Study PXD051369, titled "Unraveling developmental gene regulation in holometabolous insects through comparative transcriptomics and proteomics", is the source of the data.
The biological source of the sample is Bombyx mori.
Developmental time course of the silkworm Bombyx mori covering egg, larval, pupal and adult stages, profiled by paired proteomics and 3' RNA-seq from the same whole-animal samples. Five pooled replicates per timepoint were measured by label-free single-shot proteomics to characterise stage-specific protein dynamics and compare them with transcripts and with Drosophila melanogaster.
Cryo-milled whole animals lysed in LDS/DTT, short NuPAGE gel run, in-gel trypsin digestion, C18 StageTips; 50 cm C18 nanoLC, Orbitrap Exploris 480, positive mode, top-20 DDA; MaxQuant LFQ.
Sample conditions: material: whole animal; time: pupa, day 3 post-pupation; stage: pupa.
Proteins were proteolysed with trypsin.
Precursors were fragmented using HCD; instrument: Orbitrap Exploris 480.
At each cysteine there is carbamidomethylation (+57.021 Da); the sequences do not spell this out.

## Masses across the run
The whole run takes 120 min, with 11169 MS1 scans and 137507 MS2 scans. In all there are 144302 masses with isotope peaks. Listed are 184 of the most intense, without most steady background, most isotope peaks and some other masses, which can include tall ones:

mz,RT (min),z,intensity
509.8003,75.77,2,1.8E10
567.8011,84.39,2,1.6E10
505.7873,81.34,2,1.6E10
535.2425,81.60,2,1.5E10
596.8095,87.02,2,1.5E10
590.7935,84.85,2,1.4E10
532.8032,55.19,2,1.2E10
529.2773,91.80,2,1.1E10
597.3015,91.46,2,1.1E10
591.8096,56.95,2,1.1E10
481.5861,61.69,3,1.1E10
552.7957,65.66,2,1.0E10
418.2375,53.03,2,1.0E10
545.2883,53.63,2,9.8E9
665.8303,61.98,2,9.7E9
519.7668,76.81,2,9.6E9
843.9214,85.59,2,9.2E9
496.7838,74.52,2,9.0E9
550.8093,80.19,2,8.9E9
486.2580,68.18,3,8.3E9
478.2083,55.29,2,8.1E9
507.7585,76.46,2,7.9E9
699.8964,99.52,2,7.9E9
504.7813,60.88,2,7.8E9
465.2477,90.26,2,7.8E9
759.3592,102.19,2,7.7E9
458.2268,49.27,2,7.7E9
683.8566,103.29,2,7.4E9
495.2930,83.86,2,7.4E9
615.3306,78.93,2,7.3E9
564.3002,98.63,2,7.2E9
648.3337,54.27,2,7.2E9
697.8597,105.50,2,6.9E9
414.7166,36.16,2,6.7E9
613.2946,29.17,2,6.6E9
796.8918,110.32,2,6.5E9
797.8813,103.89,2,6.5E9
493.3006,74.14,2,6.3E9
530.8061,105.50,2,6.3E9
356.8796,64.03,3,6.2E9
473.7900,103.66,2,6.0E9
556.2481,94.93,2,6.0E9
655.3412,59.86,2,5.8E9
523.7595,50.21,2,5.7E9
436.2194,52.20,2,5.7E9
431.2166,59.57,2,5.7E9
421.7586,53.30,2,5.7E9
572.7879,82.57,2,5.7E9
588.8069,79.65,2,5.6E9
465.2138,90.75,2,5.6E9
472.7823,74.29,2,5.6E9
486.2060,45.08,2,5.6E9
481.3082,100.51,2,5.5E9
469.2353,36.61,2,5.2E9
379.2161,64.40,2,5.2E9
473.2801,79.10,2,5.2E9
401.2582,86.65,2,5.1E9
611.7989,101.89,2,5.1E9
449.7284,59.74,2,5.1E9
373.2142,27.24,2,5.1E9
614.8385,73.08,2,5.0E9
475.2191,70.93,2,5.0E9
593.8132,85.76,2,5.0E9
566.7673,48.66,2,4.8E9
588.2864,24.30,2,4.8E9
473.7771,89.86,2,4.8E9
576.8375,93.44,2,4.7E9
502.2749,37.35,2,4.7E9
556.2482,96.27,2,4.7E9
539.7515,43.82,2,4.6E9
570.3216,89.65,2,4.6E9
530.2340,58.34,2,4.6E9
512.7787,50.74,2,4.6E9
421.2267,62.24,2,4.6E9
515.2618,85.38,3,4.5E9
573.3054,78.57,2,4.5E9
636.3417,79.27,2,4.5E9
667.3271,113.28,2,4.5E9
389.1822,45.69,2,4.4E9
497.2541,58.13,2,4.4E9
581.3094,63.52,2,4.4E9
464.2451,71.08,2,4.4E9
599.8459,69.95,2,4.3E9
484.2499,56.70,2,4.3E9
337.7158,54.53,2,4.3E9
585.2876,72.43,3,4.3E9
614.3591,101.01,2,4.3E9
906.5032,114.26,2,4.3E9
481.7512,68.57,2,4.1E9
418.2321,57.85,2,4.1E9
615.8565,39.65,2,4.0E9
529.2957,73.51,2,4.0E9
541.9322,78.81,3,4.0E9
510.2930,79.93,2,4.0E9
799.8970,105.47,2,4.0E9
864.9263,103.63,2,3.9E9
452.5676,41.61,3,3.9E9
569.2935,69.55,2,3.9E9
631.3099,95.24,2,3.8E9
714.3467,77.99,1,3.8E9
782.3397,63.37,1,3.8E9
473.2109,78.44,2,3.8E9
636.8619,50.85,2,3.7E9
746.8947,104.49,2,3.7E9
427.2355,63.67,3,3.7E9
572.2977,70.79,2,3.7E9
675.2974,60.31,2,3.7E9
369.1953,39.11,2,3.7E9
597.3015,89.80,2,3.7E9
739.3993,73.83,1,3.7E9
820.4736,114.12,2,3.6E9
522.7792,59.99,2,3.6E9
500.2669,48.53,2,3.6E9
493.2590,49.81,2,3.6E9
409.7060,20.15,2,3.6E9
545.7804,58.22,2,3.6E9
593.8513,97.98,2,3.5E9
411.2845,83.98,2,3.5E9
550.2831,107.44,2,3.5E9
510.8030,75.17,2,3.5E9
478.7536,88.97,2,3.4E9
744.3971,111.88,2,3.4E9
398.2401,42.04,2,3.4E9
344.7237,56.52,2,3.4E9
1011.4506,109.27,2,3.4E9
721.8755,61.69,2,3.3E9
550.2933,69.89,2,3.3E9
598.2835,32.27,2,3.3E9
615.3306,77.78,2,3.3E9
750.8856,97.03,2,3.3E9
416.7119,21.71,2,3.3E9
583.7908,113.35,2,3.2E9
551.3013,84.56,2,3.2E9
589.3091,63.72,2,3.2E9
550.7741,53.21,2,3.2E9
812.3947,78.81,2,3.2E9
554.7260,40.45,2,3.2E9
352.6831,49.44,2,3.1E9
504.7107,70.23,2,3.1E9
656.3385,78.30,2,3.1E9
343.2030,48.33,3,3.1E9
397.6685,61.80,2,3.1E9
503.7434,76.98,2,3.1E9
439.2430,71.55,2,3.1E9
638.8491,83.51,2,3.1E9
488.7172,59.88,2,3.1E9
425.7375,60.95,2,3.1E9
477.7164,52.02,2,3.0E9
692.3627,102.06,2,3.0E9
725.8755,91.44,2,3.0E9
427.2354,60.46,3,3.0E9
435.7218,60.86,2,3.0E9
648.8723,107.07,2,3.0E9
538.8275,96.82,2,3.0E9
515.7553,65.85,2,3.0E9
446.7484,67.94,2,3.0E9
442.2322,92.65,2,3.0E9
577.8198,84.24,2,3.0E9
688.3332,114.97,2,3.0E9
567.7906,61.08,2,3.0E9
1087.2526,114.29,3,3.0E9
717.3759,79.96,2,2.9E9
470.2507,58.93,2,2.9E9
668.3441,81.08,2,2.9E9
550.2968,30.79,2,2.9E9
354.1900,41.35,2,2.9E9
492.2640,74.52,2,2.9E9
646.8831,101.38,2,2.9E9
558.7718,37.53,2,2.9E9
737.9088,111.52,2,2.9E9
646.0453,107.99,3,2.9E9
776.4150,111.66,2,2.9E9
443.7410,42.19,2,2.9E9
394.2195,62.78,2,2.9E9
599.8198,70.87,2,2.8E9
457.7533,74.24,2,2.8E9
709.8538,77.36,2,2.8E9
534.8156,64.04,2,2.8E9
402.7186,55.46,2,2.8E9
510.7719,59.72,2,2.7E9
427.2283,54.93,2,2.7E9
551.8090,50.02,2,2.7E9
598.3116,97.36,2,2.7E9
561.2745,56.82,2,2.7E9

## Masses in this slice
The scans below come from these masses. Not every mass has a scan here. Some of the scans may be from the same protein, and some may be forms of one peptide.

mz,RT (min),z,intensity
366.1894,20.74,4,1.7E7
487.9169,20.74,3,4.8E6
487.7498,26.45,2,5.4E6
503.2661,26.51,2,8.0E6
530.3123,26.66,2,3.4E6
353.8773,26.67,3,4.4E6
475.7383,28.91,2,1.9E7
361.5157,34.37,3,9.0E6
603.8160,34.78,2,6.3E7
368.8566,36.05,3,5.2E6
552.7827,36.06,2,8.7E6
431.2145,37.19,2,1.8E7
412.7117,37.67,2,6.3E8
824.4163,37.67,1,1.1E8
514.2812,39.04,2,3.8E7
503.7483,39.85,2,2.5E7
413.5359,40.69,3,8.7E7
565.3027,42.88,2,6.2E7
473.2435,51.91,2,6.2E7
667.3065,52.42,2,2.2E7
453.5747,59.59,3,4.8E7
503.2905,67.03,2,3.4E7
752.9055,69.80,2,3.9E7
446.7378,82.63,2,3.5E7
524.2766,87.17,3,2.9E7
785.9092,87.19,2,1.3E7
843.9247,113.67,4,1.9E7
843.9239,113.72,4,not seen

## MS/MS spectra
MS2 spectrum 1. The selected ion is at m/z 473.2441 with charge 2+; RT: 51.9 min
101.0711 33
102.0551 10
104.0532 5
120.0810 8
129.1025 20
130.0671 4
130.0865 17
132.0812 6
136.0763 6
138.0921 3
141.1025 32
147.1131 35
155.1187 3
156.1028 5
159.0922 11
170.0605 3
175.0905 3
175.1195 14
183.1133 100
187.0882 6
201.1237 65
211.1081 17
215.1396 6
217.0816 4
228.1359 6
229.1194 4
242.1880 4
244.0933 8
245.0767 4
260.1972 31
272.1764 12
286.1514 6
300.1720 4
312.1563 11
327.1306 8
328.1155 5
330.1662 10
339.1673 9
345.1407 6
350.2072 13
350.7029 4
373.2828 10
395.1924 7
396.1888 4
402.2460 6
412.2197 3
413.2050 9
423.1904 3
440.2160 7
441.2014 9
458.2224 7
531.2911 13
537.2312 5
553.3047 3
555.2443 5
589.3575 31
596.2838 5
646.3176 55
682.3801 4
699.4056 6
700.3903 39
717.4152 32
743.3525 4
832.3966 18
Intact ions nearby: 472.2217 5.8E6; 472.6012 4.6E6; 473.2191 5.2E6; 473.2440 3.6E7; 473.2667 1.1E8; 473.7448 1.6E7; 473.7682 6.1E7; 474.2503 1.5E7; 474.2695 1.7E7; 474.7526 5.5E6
Candidate: LWDEVQR 0.99
Source protein: Microtubule-actin cross-linking factor 1 (A0A8R2M5C6)
What each peak is: {"imm(Q)": 101.0711, "imm(E)": 102.0551, "imm(W)": 159.0922, "y1+": 175.1195, "a2+": 272.1764, "y2-NH3+": 286.1514, "b2+": 300.1720, "y3+": 402.2460, "y4+": 531.2911, "y5+": 646.3176, "y6+": 832.3966}

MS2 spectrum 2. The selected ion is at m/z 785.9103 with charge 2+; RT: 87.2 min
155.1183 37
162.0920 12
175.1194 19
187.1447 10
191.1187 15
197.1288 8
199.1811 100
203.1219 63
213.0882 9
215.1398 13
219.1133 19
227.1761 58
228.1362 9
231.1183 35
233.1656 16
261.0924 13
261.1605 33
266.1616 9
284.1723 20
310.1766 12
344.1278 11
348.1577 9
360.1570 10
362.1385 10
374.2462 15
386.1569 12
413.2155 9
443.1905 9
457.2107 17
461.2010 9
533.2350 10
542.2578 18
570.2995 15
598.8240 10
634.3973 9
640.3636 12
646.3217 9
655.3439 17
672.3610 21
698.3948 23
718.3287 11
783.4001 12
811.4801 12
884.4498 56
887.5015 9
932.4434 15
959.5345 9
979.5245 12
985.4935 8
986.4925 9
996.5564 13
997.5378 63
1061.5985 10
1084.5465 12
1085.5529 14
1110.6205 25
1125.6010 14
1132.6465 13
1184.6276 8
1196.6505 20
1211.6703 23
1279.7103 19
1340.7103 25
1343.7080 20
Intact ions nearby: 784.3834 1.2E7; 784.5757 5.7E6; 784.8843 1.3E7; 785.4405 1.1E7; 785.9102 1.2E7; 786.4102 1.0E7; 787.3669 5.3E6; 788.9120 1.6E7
Candidate: VMETLLTQIEEHK 0.99
Source protein: Microtubule-actin cross-linking factor 1 (A0A8R2M5C6)
What each peak is: {"a2+": 203.1219, "b2+": 231.1183, "y2-H2O+": 266.1616, "y2+": 284.1723, "internal MET-H2O": 344.1278, "b3+": 360.1570, "internal MET": 362.1385, "y3+": 413.2155, "y4+": 542.2578, "y5+": 655.3439, "y6+": 783.4001, "y7+": 884.4498, "y8-H2O+": 979.5245, "y8+": 997.5378, "y9+": 1110.6205, "y10+": 1211.6703, "y11+": 1340.7103}
Looks chimeric with: LIFAENAIKLM[Oxidation]YK [z=2] - b2+ 227.1761, y2+ 310.1766, b3+ 374.2462, y3+ 457.2107, y4+ 570.2995, y5+ 698.3948, y6+ 811.4801, y8+ 996.5564, y9+ 1125.6010, y11+ 1343.7080

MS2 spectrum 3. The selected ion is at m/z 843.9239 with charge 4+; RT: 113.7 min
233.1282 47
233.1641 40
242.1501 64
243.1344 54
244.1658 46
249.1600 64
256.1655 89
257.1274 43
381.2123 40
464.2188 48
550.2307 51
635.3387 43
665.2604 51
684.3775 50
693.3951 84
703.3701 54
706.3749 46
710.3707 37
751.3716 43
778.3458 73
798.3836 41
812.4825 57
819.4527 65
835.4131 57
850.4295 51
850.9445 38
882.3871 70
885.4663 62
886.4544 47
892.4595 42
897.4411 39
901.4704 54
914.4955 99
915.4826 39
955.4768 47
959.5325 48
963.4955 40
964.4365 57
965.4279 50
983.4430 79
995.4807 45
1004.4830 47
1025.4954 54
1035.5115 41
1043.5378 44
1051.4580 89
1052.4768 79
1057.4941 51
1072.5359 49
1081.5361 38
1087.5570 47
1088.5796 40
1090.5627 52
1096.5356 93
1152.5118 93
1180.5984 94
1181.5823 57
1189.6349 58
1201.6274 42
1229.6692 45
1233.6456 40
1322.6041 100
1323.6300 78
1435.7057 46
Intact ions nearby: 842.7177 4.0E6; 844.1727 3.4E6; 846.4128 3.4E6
Candidate: LAALEHALPLAEHFADTHLGLTSWLDDMER 0.90
Source protein: Microtubule-actin cross-linking factor 1 (A0A8R2M5C6)
What each peak is: {"b3+": 256.1655, "y4+": 550.2307, "b6+": 635.3387, "y5+": 665.2604, "b20+++": 703.3701, "b7+": 706.3749, "y6+": 778.3458, "b16++": 850.4295, "y7+": 964.4365, "y8+": 1051.4580, "y9+": 1152.5118, "b12+": 1229.6692, "y11+": 1322.6041, "y12+": 1435.7057}

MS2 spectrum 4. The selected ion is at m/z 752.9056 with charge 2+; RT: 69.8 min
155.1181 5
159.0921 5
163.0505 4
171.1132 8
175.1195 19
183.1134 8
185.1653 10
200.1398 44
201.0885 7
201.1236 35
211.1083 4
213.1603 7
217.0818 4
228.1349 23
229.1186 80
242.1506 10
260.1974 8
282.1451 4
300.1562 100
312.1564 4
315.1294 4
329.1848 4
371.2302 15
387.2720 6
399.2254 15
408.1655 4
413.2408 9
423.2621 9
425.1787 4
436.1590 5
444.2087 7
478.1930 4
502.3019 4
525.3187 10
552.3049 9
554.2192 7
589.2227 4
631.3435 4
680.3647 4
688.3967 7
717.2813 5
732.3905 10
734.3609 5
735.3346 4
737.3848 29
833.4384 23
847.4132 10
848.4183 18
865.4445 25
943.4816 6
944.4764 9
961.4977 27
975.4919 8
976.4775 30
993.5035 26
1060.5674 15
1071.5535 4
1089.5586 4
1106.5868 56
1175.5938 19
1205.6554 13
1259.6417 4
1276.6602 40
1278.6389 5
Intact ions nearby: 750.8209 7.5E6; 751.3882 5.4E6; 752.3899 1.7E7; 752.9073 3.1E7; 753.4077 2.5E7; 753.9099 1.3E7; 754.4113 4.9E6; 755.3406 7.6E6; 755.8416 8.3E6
Candidate: VEAVLQQGQEYIK 0.99
Source protein: Microtubule-actin cross-linking factor 1 (A0A8R2M5C6)
What each peak is: {"internal AV": 171.1132, "internal VL-CO": 185.1653, "internal EA": 201.0885, "a2+": 201.1236, "b2-H2O+": 211.1083, "internal VL": 213.1603, "b2+": 229.1186, "internal LQ": 242.1506, "y2+": 260.1974, "b3-H2O+": 282.1451, "b3+": 300.1562, "internal GQE": 315.1294, "a4+": 371.2302, "b4+": 399.2254, "internal EAVL": 413.2408, "y3+": 423.2621, "internal GQEY": 478.1930, "y4+": 552.3049, "y5+": 680.3647, "y6+": 737.3848, "y7-NH3+": 848.4183, "y7+": 865.4445, "y8-H2O+": 975.4919, "y8-NH3+": 976.4775, "y8+": 993.5035, "y9-NH3+": 1089.5586, "y9+": 1106.5868, "y10+": 1205.6554}
Looks chimeric with: NLTDVQTTEDVIR [z=2] - y1+ 175.1195, b2+ 228.1349, b3+ 329.1848, y3+ 387.2720, b4+ 444.2087, y4+ 502.3019, y5+ 631.3435, y6+ 732.3905, y7+ 833.4384, y8+ 961.4977, y9+ 1060.5674, y10+ 1175.5938

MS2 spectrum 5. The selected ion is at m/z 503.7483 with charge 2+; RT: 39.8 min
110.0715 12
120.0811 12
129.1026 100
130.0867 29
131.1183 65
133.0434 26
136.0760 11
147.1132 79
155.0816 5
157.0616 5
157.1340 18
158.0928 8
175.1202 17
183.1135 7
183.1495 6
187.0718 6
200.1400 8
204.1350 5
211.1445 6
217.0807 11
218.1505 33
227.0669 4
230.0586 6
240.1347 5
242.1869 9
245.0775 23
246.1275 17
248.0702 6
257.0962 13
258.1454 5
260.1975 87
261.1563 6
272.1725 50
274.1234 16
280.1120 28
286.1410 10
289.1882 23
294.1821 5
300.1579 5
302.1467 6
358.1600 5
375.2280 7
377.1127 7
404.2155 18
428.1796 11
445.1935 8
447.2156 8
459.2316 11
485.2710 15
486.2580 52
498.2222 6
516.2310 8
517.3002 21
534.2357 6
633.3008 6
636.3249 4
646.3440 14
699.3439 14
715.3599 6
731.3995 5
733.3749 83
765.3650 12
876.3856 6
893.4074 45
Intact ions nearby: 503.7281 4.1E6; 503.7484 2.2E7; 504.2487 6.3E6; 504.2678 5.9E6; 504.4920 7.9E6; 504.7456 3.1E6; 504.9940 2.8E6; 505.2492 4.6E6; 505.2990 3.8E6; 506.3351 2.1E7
Candidate: LCSELDAAK 0.99
Source protein: Microtubule-actin cross-linking factor 1 (A0A8R2M5C6)
What each peak is: {"y1-H2O+": 129.1026, "y1-NH3+": 130.0867, "imm(C(cam))": 133.0434, "y1+": 147.1132, "y2-H2O+": 200.1400, "y2+": 218.1505, "a2+": 246.1275, "b2+": 274.1234, "y3+": 289.1882, "internal LDA": 300.1579, "internal ELD": 358.1600, "internal CSE": 377.1127, "y4+": 404.2155, "internal SELD": 445.1935, "y5+": 517.3002, "y6+": 646.3440, "y7-H2O+": 715.3599, "y7+": 733.3749, "y8-NH3+": 876.3856, "y8+": 893.4074}

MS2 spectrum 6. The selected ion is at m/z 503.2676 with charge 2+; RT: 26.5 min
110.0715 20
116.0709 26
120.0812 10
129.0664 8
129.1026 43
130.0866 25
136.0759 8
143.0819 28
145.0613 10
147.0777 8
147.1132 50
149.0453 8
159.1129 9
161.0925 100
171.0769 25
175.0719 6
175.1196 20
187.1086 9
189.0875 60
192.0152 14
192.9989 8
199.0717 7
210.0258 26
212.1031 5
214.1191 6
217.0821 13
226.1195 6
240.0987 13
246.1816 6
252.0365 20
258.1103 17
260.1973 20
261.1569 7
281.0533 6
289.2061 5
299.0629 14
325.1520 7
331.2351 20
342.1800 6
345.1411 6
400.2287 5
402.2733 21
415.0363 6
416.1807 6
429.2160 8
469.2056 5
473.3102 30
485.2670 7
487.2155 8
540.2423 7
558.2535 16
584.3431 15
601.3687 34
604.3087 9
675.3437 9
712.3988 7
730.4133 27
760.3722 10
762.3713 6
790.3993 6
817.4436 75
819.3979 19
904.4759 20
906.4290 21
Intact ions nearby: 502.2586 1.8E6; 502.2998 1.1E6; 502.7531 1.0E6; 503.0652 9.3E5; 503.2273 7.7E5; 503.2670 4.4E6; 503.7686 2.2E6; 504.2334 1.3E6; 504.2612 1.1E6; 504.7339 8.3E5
Candidate: TSSEQAAAIK 0.90
Source protein: Microtubule-actin cross-linking factor 1 (A0A8R2M5C6)
What each peak is: {"y1-H2O+": 129.1026, "y1-NH3+": 130.0866, "internal AA": 143.0819, "internal SS-CO": 147.0777, "y1+": 147.1132, "a2+": 161.0925, "b2-H2O+": 171.0769, "internal SS": 175.0719, "b2+": 189.0875, "internal SE-H2O": 199.0717, "internal AAA": 214.1191, "internal SE": 217.0821, "b3-H2O+": 258.1103, "y2+": 260.1973, "y3+": 331.2351, "internal QAAA": 342.1800, "internal SEQ": 345.1411, "y4+": 402.2733, "internal SEQA": 416.1807, "y5+": 473.3102, "y6-NH3+": 584.3431, "y6+": 601.3687, "y7-H2O+": 712.3988, "y7+": 730.4133, "y8+": 817.4436, "y9+": 904.4759}

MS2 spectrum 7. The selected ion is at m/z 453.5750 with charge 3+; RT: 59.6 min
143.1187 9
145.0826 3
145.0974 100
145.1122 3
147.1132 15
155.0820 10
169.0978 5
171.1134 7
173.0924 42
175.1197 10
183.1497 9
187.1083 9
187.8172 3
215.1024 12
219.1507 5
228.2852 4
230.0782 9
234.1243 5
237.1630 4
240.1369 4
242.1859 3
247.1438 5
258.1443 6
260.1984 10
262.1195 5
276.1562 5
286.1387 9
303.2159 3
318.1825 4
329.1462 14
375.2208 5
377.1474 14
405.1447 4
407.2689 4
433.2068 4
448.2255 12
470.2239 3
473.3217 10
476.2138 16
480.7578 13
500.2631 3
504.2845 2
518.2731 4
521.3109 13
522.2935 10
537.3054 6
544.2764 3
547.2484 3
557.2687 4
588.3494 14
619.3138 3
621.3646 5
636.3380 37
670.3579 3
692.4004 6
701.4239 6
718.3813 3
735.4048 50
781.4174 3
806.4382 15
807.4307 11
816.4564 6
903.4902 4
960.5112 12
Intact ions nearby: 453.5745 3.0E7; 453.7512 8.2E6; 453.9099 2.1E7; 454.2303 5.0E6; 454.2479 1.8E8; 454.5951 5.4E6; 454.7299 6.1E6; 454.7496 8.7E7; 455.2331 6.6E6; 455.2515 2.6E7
Candidate: MGPLGSDIDAVKR 0.90
Source protein: Microtubule-actin cross-linking factor 1 (A0A8R2M5C6)
What each peak is: {"y1+": 175.1197, "y4++": 237.1630, "y2+": 303.2159, "y4+": 473.3217, "y9++": 480.7578, "y10++": 537.3054, "y5+": 588.3494, "y6+": 701.4239, "y7+": 816.4564, "y8+": 903.4902, "y9+": 960.5112}

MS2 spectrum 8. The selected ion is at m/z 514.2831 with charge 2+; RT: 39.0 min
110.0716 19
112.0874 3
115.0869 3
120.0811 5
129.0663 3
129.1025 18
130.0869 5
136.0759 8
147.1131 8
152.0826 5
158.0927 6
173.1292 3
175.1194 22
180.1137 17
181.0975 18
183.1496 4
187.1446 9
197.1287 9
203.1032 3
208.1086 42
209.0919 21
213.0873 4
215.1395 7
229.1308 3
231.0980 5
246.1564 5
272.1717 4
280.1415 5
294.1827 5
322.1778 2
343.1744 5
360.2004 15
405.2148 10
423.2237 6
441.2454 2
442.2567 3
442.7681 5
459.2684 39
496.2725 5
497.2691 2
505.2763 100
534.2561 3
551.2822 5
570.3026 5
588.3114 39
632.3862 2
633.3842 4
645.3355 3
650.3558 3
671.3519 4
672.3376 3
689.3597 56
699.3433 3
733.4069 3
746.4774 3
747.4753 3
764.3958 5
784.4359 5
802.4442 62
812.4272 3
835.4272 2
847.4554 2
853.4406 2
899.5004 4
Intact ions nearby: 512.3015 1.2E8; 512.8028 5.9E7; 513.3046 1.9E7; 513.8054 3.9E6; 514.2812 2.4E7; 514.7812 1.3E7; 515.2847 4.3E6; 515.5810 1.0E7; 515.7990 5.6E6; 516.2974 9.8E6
Candidate: QPLTEVNAR 0.99
Source protein: Microtubule-actin cross-linking factor 1 (A0A8R2M5C6)
What each peak is: {"imm(R-NH3)": 112.0874, "y1-NH3+": 158.0927, "y1+": 175.1194, "internal LT-CO": 187.1446, "internal LT-H2O": 197.1287, "internal TE-CO": 203.1032, "b2-H2O+": 208.1086, "b2-NH3+": 209.0919, "internal TE-H2O": 213.0873, "internal LT": 215.1395, "y2-NH3+": 229.1308, "internal TE": 231.0980, "y2+": 246.1564, "b3-NH3+": 322.1778, "y3-NH3+": 343.1744, "y3+": 360.2004, "b4-NH3+": 423.2237, "y8-H2O++": 441.2454, "y4+": 459.2684, "precursor-H2O++": 505.2763, "b5-H2O+": 551.2822, "y5-H2O+": 570.3026, "y5+": 588.3114, "b6-H2O+": 650.3558, "y6-H2O+": 671.3519, "y6-NH3+": 672.3376, "y6+": 689.3597, "b7-H2O+": 764.3958, "y7-H2O+": 784.4359, "y7+": 802.4442, "b8-H2O+": 835.4272, "b8+": 853.4406, "y8+": 899.5004}

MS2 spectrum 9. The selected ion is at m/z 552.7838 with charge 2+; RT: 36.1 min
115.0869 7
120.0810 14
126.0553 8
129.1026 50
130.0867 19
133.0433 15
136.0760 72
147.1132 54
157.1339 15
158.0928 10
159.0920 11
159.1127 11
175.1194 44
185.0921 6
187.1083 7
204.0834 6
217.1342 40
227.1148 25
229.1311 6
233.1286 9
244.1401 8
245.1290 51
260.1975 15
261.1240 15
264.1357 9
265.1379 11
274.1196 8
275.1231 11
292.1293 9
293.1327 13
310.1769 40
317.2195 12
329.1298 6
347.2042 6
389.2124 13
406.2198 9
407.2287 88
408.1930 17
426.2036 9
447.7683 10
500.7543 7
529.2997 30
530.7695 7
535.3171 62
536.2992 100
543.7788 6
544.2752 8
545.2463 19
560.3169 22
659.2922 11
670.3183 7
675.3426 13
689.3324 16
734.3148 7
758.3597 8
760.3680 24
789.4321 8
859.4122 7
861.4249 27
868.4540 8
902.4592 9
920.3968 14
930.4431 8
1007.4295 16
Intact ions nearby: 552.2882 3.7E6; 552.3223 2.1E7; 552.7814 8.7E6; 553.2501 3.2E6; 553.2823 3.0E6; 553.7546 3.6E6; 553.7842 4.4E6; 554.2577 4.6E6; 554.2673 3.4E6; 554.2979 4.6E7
Candidate: SRWDNVTAR 0.99
Source protein: Microtubule-actin cross-linking factor 1 (A0A8R2M5C6)
What each peak is: {"y1-NH3+": 158.0928, "imm(W)": 159.0920, "y1+": 175.1194, "b2-NH3+": 227.1148, "y2-NH3+": 229.1311, "b2+": 244.1401, "y3+": 347.2042, "y8-NH3++": 500.7543, "precursor-H2O++": 543.7788, "precursor-NH3++": 544.2752, "b4+": 545.2463, "y5+": 560.3169, "b5+": 659.2922, "y6+": 675.3426, "b6+": 758.3597, "b7+": 859.4122, "y7+": 861.4249, "b8+": 930.4431}

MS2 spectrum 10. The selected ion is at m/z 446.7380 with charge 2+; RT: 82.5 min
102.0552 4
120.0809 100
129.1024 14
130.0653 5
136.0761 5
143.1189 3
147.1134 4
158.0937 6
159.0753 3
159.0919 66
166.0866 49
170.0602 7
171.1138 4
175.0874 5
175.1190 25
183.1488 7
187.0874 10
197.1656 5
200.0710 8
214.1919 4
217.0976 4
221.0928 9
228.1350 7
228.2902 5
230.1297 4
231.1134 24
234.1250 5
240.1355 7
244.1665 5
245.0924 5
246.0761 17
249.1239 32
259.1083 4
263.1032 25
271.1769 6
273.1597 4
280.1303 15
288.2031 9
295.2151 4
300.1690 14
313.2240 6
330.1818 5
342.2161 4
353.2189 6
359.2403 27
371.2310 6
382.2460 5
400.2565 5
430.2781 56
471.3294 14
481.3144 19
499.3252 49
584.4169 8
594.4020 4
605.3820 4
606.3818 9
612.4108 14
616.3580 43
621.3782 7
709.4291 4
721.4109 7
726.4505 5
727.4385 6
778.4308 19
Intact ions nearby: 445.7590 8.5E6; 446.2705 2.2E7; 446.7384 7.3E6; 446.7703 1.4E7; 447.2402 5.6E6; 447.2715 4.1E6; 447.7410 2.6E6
Candidate: EFWAALR 0.99
Source protein: Microtubule-actin cross-linking factor 1 (A0A8R2M5C6)
What each peak is: {"a1+": 102.0552, "imm(F)": 120.0809, "y1-NH3+": 158.0937, "imm(W)": 159.0919, "y1+": 175.1190, "a2+": 249.1239, "b2-H2O+": 259.1083, "y2-NH3+": 271.1769, "y2+": 288.2031, "y5-NH3++": 300.1690, "y3-NH3+": 342.2161, "y3+": 359.2403, "y4+": 430.2781, "y5+": 616.3580}
Looks chimeric with: KLASVINF [z=2] - y1+ 166.0866, y2+ 280.1303, b3+ 313.2240, b4+ 400.2565, b5+ 499.3252, b6+ 612.4108, b7+ 726.4505

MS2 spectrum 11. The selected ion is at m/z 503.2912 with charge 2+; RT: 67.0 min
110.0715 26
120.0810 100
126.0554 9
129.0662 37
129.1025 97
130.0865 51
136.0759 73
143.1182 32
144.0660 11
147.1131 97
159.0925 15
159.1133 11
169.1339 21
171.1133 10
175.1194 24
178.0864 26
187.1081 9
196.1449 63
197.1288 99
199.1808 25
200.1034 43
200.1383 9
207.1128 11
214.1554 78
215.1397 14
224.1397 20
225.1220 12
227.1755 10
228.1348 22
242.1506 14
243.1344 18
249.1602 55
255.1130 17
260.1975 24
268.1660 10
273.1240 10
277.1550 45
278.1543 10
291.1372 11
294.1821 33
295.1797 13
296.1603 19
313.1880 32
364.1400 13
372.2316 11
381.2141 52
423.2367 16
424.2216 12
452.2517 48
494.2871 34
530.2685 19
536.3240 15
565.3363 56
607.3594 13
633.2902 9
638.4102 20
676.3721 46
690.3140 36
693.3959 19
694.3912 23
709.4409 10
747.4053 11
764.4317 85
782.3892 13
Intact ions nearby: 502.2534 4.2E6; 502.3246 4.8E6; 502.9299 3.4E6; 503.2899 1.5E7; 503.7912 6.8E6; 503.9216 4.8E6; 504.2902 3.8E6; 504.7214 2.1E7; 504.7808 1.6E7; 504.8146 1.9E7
Candidate: QIAQLASFK 0.99
Source protein: Microtubule-actin cross-linking factor 1 (A0A8R2M5C6)
What each peak is: {"imm(F)": 120.0810, "y1-H2O+": 129.1025, "y1-NH3+": 130.0865, "y1+": 147.1131, "internal AQ": 200.1034, "a2+": 214.1554, "b2-H2O+": 224.1397, "b2-NH3+": 225.1220, "b2+": 242.1506, "y2-NH3+": 277.1550, "y2+": 294.1821, "b3-H2O+": 295.1797, "b3-NH3+": 296.1603, "b3+": 313.1880, "y3+": 381.2141, "b4-H2O+": 423.2367, "b4-NH3+": 424.2216, "y4+": 452.2517, "precursor-H2O++": 494.2871, "b5-H2O+": 536.3240, "y5+": 565.3363, "b6-H2O+": 607.3594, "y6-NH3+": 676.3721, "y6+": 693.3959, "b7-H2O+": 694.3912, "y7-NH3+": 747.4053, "y7+": 764.4317}

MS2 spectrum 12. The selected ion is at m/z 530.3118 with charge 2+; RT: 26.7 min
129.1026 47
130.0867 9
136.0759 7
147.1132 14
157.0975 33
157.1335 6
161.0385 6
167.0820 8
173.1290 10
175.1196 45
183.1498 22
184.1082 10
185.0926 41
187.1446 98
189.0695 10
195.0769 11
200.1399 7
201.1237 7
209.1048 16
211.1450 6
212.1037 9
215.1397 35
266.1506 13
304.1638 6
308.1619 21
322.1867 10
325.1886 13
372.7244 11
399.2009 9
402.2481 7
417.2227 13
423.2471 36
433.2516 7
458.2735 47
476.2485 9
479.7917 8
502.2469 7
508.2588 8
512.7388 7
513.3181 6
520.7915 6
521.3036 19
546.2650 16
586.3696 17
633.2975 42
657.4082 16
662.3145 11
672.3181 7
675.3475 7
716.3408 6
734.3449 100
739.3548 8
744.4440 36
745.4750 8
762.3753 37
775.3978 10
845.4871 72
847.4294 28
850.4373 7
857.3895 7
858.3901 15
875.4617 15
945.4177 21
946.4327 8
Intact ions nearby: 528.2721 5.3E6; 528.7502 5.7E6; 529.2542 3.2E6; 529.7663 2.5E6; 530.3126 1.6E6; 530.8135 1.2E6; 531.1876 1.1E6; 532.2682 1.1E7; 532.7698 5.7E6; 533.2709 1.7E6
Candidate: TLTSAKPVSR 0.99
Source protein: Microtubule-actin cross-linking factor 1 (A0A8R2M5C6)
What each peak is: {"y1+": 175.1196, "a2+": 187.1446, "b2+": 215.1397, "y7++": 372.7244, "y8++": 423.2471, "y4+": 458.2735, "y9++": 479.7917, "precursor-H2O++": 521.3036, "y5+": 586.3696, "y6+": 657.4082, "y7+": 744.4440, "y8+": 845.4871}

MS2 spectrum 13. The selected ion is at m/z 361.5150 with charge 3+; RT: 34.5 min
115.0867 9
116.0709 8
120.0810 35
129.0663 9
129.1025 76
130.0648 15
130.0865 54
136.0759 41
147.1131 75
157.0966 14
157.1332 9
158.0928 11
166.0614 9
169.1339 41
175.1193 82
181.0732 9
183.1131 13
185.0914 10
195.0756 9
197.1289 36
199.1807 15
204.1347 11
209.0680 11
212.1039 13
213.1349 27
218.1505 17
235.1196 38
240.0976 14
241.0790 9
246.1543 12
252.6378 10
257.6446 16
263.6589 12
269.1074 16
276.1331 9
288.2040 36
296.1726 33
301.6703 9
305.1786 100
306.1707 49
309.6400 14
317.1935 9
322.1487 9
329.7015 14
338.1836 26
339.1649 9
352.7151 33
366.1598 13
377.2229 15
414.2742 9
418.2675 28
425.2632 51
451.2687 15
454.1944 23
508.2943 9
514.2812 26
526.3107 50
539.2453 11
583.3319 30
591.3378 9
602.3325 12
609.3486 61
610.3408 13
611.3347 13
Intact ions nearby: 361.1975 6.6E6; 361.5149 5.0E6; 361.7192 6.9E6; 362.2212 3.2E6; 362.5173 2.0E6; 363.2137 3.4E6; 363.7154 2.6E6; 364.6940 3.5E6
Candidate: QEVDPHMVK 0.99
Source protein: Microtubule-actin cross-linking factor 1 (A0A8R2M5C6)
What each peak is: {"y1-H2O+": 129.1025, "y1-NH3+": 130.0865, "y1+": 147.1131, "b2-H2O+": 240.0976, "b2-NH3+": 241.0790, "y4++": 257.6446, "y5++": 306.1707, "b3-H2O+": 339.1649, "y3+": 377.2229, "b4-H2O+": 454.1944, "y4+": 514.2812, "y5+": 611.3347}

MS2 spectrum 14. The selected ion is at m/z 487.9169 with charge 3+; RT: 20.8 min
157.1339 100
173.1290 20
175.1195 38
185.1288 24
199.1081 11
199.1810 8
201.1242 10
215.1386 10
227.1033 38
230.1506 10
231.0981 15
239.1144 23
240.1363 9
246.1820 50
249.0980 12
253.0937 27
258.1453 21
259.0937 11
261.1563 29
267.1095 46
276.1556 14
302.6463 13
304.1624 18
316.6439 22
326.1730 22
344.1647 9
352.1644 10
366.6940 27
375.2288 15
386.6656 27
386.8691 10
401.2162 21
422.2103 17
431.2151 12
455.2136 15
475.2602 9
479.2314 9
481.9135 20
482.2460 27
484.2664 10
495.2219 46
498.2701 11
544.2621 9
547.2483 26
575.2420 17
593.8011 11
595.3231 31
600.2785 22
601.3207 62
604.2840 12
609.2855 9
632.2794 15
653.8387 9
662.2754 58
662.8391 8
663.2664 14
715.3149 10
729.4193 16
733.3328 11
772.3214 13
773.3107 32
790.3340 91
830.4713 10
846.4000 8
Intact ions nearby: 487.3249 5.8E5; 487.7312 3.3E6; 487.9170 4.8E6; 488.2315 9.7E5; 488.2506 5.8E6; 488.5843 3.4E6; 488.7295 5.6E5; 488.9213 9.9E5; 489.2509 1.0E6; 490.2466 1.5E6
Candidate: HEIDHTKPEVEK 0.99
Source protein: Microtubule-actin cross-linking factor 1 (A0A8R2M5C6)
What each peak is: {"a2+": 239.1144, "b2-H2O+": 249.0980, "y2-H2O+": 258.1453, "b2+": 267.1095, "y2+": 276.1556, "b5++": 316.6439, "internal PEV": 326.1730, "y3+": 375.2288, "b7-H2O++": 422.2103, "b7++": 431.2151, "internal PEVE": 455.2136, "y8-H2O++": 475.2602, "precursor-H2O+++": 481.9135, "precursor-NH3+++": 482.2460, "y8++": 484.2664, "b4+": 495.2219, "b9++": 544.2621, "b10++": 593.8011, "y5+": 601.3207, "a5+": 604.2840, "b5+": 632.2794, "y11-H2O++": 653.8387, "y11++": 662.8391, "b6-H2O+": 715.3149, "y6+": 729.4193, "b6+": 733.3328, "y7+": 830.4713}

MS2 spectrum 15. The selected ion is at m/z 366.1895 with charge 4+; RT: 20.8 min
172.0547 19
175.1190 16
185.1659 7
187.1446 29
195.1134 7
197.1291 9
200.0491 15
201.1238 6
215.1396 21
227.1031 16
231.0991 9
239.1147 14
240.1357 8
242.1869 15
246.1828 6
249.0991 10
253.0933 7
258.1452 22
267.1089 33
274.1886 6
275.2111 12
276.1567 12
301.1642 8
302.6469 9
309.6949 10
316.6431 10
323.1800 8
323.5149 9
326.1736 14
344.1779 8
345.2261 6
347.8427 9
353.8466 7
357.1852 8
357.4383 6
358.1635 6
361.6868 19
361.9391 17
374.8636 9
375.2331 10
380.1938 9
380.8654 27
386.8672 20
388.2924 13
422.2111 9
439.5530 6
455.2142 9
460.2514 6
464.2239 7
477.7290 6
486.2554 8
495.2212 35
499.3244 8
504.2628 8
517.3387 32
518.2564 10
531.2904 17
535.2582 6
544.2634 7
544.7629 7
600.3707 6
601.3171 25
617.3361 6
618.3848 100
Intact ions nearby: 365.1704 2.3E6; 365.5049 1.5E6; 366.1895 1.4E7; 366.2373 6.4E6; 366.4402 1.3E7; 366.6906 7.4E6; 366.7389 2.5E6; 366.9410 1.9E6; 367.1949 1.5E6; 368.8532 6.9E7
The same neutral mass as scan 14, in a different charge state and at about the same time. Shared peaks include scan 14's b2+, b4+, b5++, b9++, y2+ and y5+.
Candidate: HEIDHTKPEVEK 0.99
Source protein: Microtubule-actin cross-linking factor 1 (A0A8R2M5C6)
What each peak is: {"a2+": 239.1147, "b2-H2O+": 249.0991, "y2-H2O+": 258.1452, "b2+": 267.1089, "y2+": 276.1567, "y5++": 301.1642, "b5++": 316.6431, "y8+++": 323.1800, "y8+++ 13C": 323.5149, "internal PEV": 326.1736, "b6-H2O++": 358.1635, "precursor-H2O++++": 361.6868, "precursor-H2O++++ 13C": 361.9391, "b3+": 380.1938, "b7-H2O++": 422.2111, "internal PEVE": 455.2142, "y4-H2O+": 486.2554, "b4+": 495.2212, "y4+": 504.2628, "b9-H2O++": 535.2582, "b9++": 544.2634, "b9++ 13C": 544.7629, "y5+": 601.3171}

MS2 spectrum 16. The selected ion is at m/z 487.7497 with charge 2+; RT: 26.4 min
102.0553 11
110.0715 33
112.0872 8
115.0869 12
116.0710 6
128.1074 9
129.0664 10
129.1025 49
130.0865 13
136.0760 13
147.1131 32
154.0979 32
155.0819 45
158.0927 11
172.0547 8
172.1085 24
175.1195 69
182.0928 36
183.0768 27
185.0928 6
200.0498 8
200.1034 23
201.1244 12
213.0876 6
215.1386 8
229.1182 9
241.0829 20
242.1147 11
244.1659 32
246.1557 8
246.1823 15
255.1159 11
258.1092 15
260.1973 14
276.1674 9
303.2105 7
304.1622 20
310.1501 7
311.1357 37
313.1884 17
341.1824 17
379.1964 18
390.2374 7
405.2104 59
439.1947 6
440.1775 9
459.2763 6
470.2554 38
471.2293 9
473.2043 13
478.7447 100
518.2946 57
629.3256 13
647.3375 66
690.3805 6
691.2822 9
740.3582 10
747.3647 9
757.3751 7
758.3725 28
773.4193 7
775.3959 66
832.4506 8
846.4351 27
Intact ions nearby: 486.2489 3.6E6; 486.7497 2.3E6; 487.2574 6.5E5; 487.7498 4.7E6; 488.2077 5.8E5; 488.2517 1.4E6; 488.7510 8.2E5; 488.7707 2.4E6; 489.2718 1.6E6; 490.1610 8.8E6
Candidate: QAQELTER 0.99
Source protein: Microtubule-actin cross-linking factor 1 (A0A8R2M5C6)
What each peak is: {"imm(E)": 102.0553, "imm(R-NH3)": 112.0872, "y1-NH3+": 158.0927, "a2+": 172.1085, "y1+": 175.1195, "b2-H2O+": 182.0928, "b2-NH3+": 183.0768, "b2+": 200.1034, "internal LT": 215.1386, "internal QE": 258.1092, "y2+": 304.1622, "b3-H2O+": 310.1501, "b3-NH3+": 311.1357, "y6-H2O++": 379.1964, "y3+": 405.2104, "b4-H2O+": 439.1947, "b4-NH3+": 440.1775, "precursor-H2O++": 478.7447, "y4+": 518.2946, "y5-H2O+": 629.3256, "y5+": 647.3375, "y6-NH3+": 758.3725, "y6+": 775.3959, "y7+": 846.4351}

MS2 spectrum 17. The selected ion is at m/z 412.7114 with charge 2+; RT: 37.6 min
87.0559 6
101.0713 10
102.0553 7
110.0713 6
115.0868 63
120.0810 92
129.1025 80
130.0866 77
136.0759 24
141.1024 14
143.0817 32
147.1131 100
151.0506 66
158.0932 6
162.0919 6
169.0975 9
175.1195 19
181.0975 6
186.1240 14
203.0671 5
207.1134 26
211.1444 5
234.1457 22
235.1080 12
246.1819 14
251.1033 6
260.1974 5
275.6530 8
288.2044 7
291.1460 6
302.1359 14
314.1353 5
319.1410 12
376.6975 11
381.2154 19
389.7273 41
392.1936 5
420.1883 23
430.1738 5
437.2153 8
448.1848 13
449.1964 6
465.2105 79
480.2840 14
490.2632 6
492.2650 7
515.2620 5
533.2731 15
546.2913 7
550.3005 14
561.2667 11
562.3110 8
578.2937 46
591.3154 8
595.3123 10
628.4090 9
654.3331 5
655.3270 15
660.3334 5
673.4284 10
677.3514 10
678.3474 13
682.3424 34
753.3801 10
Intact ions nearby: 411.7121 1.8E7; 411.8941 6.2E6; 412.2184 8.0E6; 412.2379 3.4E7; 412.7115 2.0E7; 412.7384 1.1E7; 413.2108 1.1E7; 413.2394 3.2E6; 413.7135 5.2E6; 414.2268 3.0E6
Candidate: AASDVFSK 0.99
Source protein: Microtubule-actin cross-linking factor 1 (A0A8R2M5C6)
What each peak is: {"a2+": 115.0868, "imm(F)": 120.0810, "y1-H2O+": 129.1025, "y1-NH3+": 130.0866, "b2+": 143.0817, "y1+": 147.1131, "y2+": 234.1457, "internal SDV": 302.1359, "y3+": 381.2154, "y4+": 480.2840, "y5+": 595.3123, "y6+": 682.3424, "y7+": 753.3801}

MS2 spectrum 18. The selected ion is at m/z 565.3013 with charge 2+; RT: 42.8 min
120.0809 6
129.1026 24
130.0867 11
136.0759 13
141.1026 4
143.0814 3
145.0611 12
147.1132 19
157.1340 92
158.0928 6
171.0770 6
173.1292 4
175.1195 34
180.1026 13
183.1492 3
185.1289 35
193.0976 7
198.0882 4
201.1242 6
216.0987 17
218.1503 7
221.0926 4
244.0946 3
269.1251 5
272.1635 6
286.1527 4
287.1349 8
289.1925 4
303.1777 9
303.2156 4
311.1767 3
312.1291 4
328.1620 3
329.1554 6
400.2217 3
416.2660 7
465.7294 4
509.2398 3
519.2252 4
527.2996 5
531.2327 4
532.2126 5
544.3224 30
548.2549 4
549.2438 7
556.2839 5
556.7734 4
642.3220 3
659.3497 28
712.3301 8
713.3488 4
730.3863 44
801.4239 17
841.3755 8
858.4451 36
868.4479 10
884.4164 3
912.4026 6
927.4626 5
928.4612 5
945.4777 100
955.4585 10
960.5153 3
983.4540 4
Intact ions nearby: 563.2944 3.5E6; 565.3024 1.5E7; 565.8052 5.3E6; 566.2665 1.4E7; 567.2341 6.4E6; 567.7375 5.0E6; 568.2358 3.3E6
Candidate: ALSGAADQLQR 0.99
Source protein: Microtubule-actin cross-linking factor 1 (A0A8R2M5C6)
What each peak is: {"internal AA": 143.0814, "internal SG": 145.0611, "a2+": 157.1340, "y1-NH3+": 158.0928, "internal LS-CO": 173.1292, "y1+": 175.1195, "b2+": 185.1289, "internal SGA-H2O": 198.0882, "internal LS": 201.1242, "internal SGA": 216.0987, "internal DQ": 244.0946, "b3+": 272.1635, "y2-NH3+": 286.1527, "internal SGAA": 287.1349, "y2+": 303.1777, "b5+": 400.2217, "y3+": 416.2660, "y4-NH3+": 527.2996, "y4+": 544.3224, "y5-NH3+": 642.3220, "y5+": 659.3497, "y6+": 730.3863, "y7+": 801.4239, "y8+": 858.4451, "y9-H2O+": 927.4626, "y9-H2O+ 13C": 928.4612, "y9+": 945.4777}

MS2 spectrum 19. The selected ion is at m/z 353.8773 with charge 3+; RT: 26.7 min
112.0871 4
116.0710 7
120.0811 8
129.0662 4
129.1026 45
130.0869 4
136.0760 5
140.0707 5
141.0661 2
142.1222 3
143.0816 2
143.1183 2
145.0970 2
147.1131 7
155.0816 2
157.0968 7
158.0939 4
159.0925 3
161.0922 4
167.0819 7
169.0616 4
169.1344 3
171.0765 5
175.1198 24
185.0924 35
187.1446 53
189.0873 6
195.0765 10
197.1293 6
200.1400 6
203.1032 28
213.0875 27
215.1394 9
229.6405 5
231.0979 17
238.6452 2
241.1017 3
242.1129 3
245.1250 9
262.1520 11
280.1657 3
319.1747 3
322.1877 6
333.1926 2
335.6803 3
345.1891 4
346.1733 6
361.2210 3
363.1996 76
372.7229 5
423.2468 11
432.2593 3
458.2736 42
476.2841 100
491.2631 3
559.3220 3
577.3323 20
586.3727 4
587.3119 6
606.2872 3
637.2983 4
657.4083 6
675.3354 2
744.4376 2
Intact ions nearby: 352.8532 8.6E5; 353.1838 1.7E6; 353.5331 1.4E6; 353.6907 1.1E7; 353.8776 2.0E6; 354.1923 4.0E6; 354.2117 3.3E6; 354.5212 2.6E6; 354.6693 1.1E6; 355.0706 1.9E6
The same neutral mass as scan 12, in a different charge state and at about the same time. Shared peaks include that scan's b2+, y1+, y4+, y5+, y6+, y7+, y7++ and y8++.
Candidate: TLTSAKPVSR 0.99
Source protein: Microtubule-actin cross-linking factor 1 (A0A8R2M5C6)
What each peak is: {"imm(R-NH3)": 112.0871, "y1-NH3+": 158.0939, "y1+": 175.1198, "a2+": 187.1446, "b2-H2O+": 197.1293, "b2+": 215.1394, "y4++": 229.6405, "y2-NH3+": 245.1250, "y2+": 262.1520, "y3+": 361.2210, "y7++": 372.7229, "y8++": 423.2468, "y4+": 458.2736, "y5+": 586.3727, "y6+": 657.4083, "y7+": 744.4376}

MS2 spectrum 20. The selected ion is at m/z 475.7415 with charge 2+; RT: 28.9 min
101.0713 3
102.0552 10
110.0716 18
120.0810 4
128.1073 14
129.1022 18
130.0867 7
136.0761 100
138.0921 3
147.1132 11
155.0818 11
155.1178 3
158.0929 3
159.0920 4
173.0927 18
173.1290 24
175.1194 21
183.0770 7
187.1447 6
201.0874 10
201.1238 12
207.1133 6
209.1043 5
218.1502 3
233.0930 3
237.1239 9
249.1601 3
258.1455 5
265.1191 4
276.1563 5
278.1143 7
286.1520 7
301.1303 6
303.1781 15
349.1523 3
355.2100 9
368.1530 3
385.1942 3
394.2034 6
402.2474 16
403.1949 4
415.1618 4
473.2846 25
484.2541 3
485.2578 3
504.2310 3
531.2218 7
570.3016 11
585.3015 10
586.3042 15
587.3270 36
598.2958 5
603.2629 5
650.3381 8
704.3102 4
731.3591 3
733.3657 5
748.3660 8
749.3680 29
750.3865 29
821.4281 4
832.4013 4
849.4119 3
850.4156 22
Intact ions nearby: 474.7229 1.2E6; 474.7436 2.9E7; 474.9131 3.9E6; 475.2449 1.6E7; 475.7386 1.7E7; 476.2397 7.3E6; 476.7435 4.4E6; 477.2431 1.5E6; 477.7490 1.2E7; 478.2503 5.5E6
Candidate: EAYNAVQR 0.90
Source protein: Microtubule-actin cross-linking factor 1 (A0A8R2M5C6)
What each peak is: {"imm(Q)": 101.0713, "a1+": 102.0552, "imm(Y)": 136.0761, "y1-NH3+": 158.0929, "a2+": 173.0927, "y1+": 175.1194, "b2-H2O+": 183.0770, "b2+": 201.0874, "internal YN": 278.1143, "y2-NH3+": 286.1520, "y2+": 303.1781, "internal AYN": 349.1523, "y3+": 402.2474, "y4+": 473.2846, "b5-H2O+": 531.2218, "y5-NH3+": 570.3016, "y5+": 587.3270, "y6-NH3+": 733.3657, "y6+": 750.3865, "y7+": 821.4281}

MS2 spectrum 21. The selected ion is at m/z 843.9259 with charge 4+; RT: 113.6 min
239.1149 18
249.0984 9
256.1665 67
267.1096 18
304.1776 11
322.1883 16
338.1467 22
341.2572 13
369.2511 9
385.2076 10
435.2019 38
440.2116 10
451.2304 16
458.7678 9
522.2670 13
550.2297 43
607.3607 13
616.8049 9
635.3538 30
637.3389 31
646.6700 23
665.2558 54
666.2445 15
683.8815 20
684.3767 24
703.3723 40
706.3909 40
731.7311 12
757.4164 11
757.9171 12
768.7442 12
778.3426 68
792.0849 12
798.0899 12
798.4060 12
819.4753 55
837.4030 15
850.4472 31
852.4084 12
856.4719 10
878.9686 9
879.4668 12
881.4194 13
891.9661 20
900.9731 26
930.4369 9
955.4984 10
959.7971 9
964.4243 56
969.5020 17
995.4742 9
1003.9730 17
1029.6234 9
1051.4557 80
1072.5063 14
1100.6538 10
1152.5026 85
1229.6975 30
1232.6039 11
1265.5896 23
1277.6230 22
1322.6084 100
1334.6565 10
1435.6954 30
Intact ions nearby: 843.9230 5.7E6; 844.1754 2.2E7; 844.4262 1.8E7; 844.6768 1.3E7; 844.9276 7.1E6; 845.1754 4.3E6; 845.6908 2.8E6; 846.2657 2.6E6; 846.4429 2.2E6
The same precursor as scan 3 and at about the same time. Recurring here: scan 3's y4+, y5+, y6+, y7+, y8+, y9+, y11+ and y12+.
Candidate: LAALEHALPLAEHFADTHLGLTSWLDDMER 0.99
Source protein: Microtubule-actin cross-linking factor 1 (A0A8R2M5C6)
What each peak is: {"internal TH": 239.1149, "internal EH-H2O": 249.0984, "b3+": 256.1665, "internal EH": 267.1096, "internal HAL": 322.1883, "internal EHA": 338.1467, "a4+": 341.2572, "b4+": 369.2511, "internal AALE": 385.2076, "y3+": 435.2019, "internal ALEH": 451.2304, "b9++": 458.7678, "y4+": 550.2297, "a6+": 607.3607, "b6+": 635.3538, "b18+++": 646.6700, "y5+": 665.2558, "b13++": 683.8815, "b13++ 13C": 684.3767, "b20+++": 703.3723, "b7+": 706.3909, "b14++": 757.4164, "b14++ 13C": 757.9171, "y6+": 778.3426, "b8+": 819.4753, "y14++": 837.4030, "b16++": 850.4472, "b17-H2O++": 891.9661, "b17++": 900.9731, "y16++": 930.4369, "y7+": 964.4243, "b18++": 969.5020, "y17++": 1003.9730, "y8+": 1051.4557, "y18++": 1072.5063, "b11+": 1100.6538, "y9+": 1152.5026, "b12+": 1229.6975, "y10+": 1265.5896, "y11+": 1322.6084, "y12+": 1435.6954}

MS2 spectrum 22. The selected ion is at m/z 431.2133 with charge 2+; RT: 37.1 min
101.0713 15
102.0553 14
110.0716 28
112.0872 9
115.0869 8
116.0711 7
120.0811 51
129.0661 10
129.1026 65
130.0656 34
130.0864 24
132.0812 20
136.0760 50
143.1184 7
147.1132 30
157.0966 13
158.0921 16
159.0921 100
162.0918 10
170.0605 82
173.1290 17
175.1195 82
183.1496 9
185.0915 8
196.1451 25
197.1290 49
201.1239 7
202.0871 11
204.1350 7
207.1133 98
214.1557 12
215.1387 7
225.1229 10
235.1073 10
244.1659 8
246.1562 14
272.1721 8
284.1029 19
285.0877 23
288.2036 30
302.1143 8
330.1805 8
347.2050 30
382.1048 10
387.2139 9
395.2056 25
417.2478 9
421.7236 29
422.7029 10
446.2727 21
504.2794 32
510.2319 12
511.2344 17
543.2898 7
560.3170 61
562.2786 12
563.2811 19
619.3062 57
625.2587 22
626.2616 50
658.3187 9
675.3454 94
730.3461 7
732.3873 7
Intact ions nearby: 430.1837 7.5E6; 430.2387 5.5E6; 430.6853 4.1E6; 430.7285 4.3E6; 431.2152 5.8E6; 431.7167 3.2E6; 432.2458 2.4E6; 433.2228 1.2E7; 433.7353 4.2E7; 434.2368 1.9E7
Relative to scan 9, this peptide measures about 243.14 Da lighter. The peaks in common include that scan's y1+, y3+, y5+ and y6+. Moved by the same mass: scan 9's b4+ to 302.1143 (b2+ here).
Candidate: WDNVTAR 0.99
Source protein: Microtubule-actin cross-linking factor 1 (A0A8R2M5C6)
What each peak is: {"imm(R-NH3)": 112.0872, "y1-NH3+": 158.0921, "imm(W)": 159.0921, "y1+": 175.1195, "y2+": 246.1562, "b2-H2O+": 284.1029, "b2+": 302.1143, "y3-NH3+": 330.1805, "y3+": 347.2050, "precursor-NH3++": 422.7029, "y4+": 446.2727, "y5-NH3+": 543.2898, "y5+": 560.3170, "y6-NH3+": 658.3187, "y6+": 675.3454}

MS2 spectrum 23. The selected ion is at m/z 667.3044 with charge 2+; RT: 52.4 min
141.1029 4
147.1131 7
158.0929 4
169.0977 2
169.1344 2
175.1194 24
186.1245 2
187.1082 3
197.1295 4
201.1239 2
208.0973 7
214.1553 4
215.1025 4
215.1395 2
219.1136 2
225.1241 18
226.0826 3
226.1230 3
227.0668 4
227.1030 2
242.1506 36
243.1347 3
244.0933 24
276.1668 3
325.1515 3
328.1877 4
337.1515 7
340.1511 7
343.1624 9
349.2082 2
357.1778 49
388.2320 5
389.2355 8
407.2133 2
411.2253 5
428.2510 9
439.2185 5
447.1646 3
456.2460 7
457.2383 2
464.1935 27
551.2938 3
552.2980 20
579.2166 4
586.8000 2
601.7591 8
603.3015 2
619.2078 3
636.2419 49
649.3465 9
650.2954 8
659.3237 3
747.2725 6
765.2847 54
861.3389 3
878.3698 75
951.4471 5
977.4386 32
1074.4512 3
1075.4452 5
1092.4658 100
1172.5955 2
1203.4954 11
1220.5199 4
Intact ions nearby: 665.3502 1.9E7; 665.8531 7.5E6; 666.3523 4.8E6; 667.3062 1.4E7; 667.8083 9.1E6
Candidate: LQDVLEGDCER 0.99
Source protein: Microtubule-actin cross-linking factor 1 (A0A8R2M5C6)
What each peak is: {"y1-NH3+": 158.0929, "y1+": 175.1194, "internal DV-CO": 187.1082, "a2+": 214.1553, "internal DV": 215.1025, "internal LE-CO": 215.1395, "b2-NH3+": 225.1241, "b2+": 242.1506, "internal LE": 243.1347, "internal QD": 244.0933, "internal DVL": 328.1877, "b3-NH3+": 340.1511, "internal QDV": 343.1624, "b3+": 357.1778, "a4+": 428.2510, "b4-NH3+": 439.2185, "y3-NH3+": 447.1646, "b4+": 456.2460, "y3+": 464.1935, "y4+": 579.2166, "y10-H2O++": 601.7591, "y5+": 636.2419, "y6-H2O+": 747.2725, "y6+": 765.2847, "y7-NH3+": 861.3389, "y7+": 878.3698, "y8+": 977.4386, "y9-H2O+": 1074.4512, "y9-NH3+": 1075.4452, "y9+": 1092.4658, "y10-NH3+": 1203.4954, "y10+": 1220.5199}

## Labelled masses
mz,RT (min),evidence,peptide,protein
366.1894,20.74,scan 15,HEIDHTKPEVEK,Microtubule-actin cross-linking factor 1 (A0A8R2M5C6)
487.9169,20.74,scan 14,HEIDHTKPEVEK,Microtubule-actin cross-linking factor 1 (A0A8R2M5C6)
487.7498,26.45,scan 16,QAQELTER,Microtubule-actin cross-linking factor 1 (A0A8R2M5C6)
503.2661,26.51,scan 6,TSSEQAAAIK,Microtubule-actin cross-linking factor 1 (A0A8R2M5C6)
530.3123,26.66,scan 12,TLTSAKPVSR,Microtubule-actin cross-linking factor 1 (A0A8R2M5C6)
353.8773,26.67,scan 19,TLTSAKPVSR,Microtubule-actin cross-linking factor 1 (A0A8R2M5C6)
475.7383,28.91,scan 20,EAYNAVQR,Microtubule-actin cross-linking factor 1 (A0A8R2M5C6)
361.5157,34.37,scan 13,QEVDPHMVK,Microtubule-actin cross-linking factor 1 (A0A8R2M5C6)
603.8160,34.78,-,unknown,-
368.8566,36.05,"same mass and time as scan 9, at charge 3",SRWDNVTAR,Microtubule-actin cross-linking factor 1 (A0A8R2M5C6)
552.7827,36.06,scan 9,SRWDNVTAR,Microtubule-actin cross-linking factor 1 (A0A8R2M5C6)
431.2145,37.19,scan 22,WDNVTAR,Microtubule-actin cross-linking factor 1 (A0A8R2M5C6)
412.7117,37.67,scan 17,AASDVFSK,Microtubule-actin cross-linking factor 1 (A0A8R2M5C6)
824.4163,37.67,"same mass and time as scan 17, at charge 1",AASDVFSK,Microtubule-actin cross-linking factor 1 (A0A8R2M5C6)
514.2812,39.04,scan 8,QPLTEVNAR,Microtubule-actin cross-linking factor 1 (A0A8R2M5C6)
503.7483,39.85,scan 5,LCSELDAAK,Microtubule-actin cross-linking factor 1 (A0A8R2M5C6)
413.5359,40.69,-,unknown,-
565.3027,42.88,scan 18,ALSGAADQLQR,Microtubule-actin cross-linking factor 1 (A0A8R2M5C6)
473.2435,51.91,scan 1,LWDEVQR,Microtubule-actin cross-linking factor 1 (A0A8R2M5C6)
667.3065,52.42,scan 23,LQDVLEGDCER,Microtubule-actin cross-linking factor 1 (A0A8R2M5C6)
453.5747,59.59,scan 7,MGPLGSDIDAVKR,Microtubule-actin cross-linking factor 1 (A0A8R2M5C6)
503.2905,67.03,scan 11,QIAQLASFK,Microtubule-actin cross-linking factor 1 (A0A8R2M5C6)
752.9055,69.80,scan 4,VEAVLQQGQEYIK,Microtubule-actin cross-linking factor 1 (A0A8R2M5C6)
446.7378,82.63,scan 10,EFWAALR,Microtubule-actin cross-linking factor 1 (A0A8R2M5C6)
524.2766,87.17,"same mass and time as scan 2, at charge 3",VMETLLTQIEEHK,Microtubule-actin cross-linking factor 1 (A0A8R2M5C6)
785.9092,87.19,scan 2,VMETLLTQIEEHK,Microtubule-actin cross-linking factor 1 (A0A8R2M5C6)
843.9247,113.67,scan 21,LAALEHALPLAEHFADTHLGLTSWLDDMER,Microtubule-actin cross-linking factor 1 (A0A8R2M5C6)
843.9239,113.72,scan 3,LAALEHALPLAEHFADTHLGLTSWLDDMER,Microtubule-actin cross-linking factor 1 (A0A8R2M5C6)

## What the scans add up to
- Scans 1, 2, 3, 4, 5, 6, 7, 8, 9, 10, 11, 12, 13, 14, 15, 16, 17, 18, 19, 20, 21, 22 and 23: 20 peptides of Microtubule-actin cross-linking factor 1 (A0A8R2M5C6). These scans cover residues 7611-7640, 7689-7708, 7743-7753, 7783-7798, 7819-7825, 7843-7849, 7887-7898, 7974-8004, 8015-8041, 8226-8238, 8258-8266 and 8301-8323 of its 9504 residues.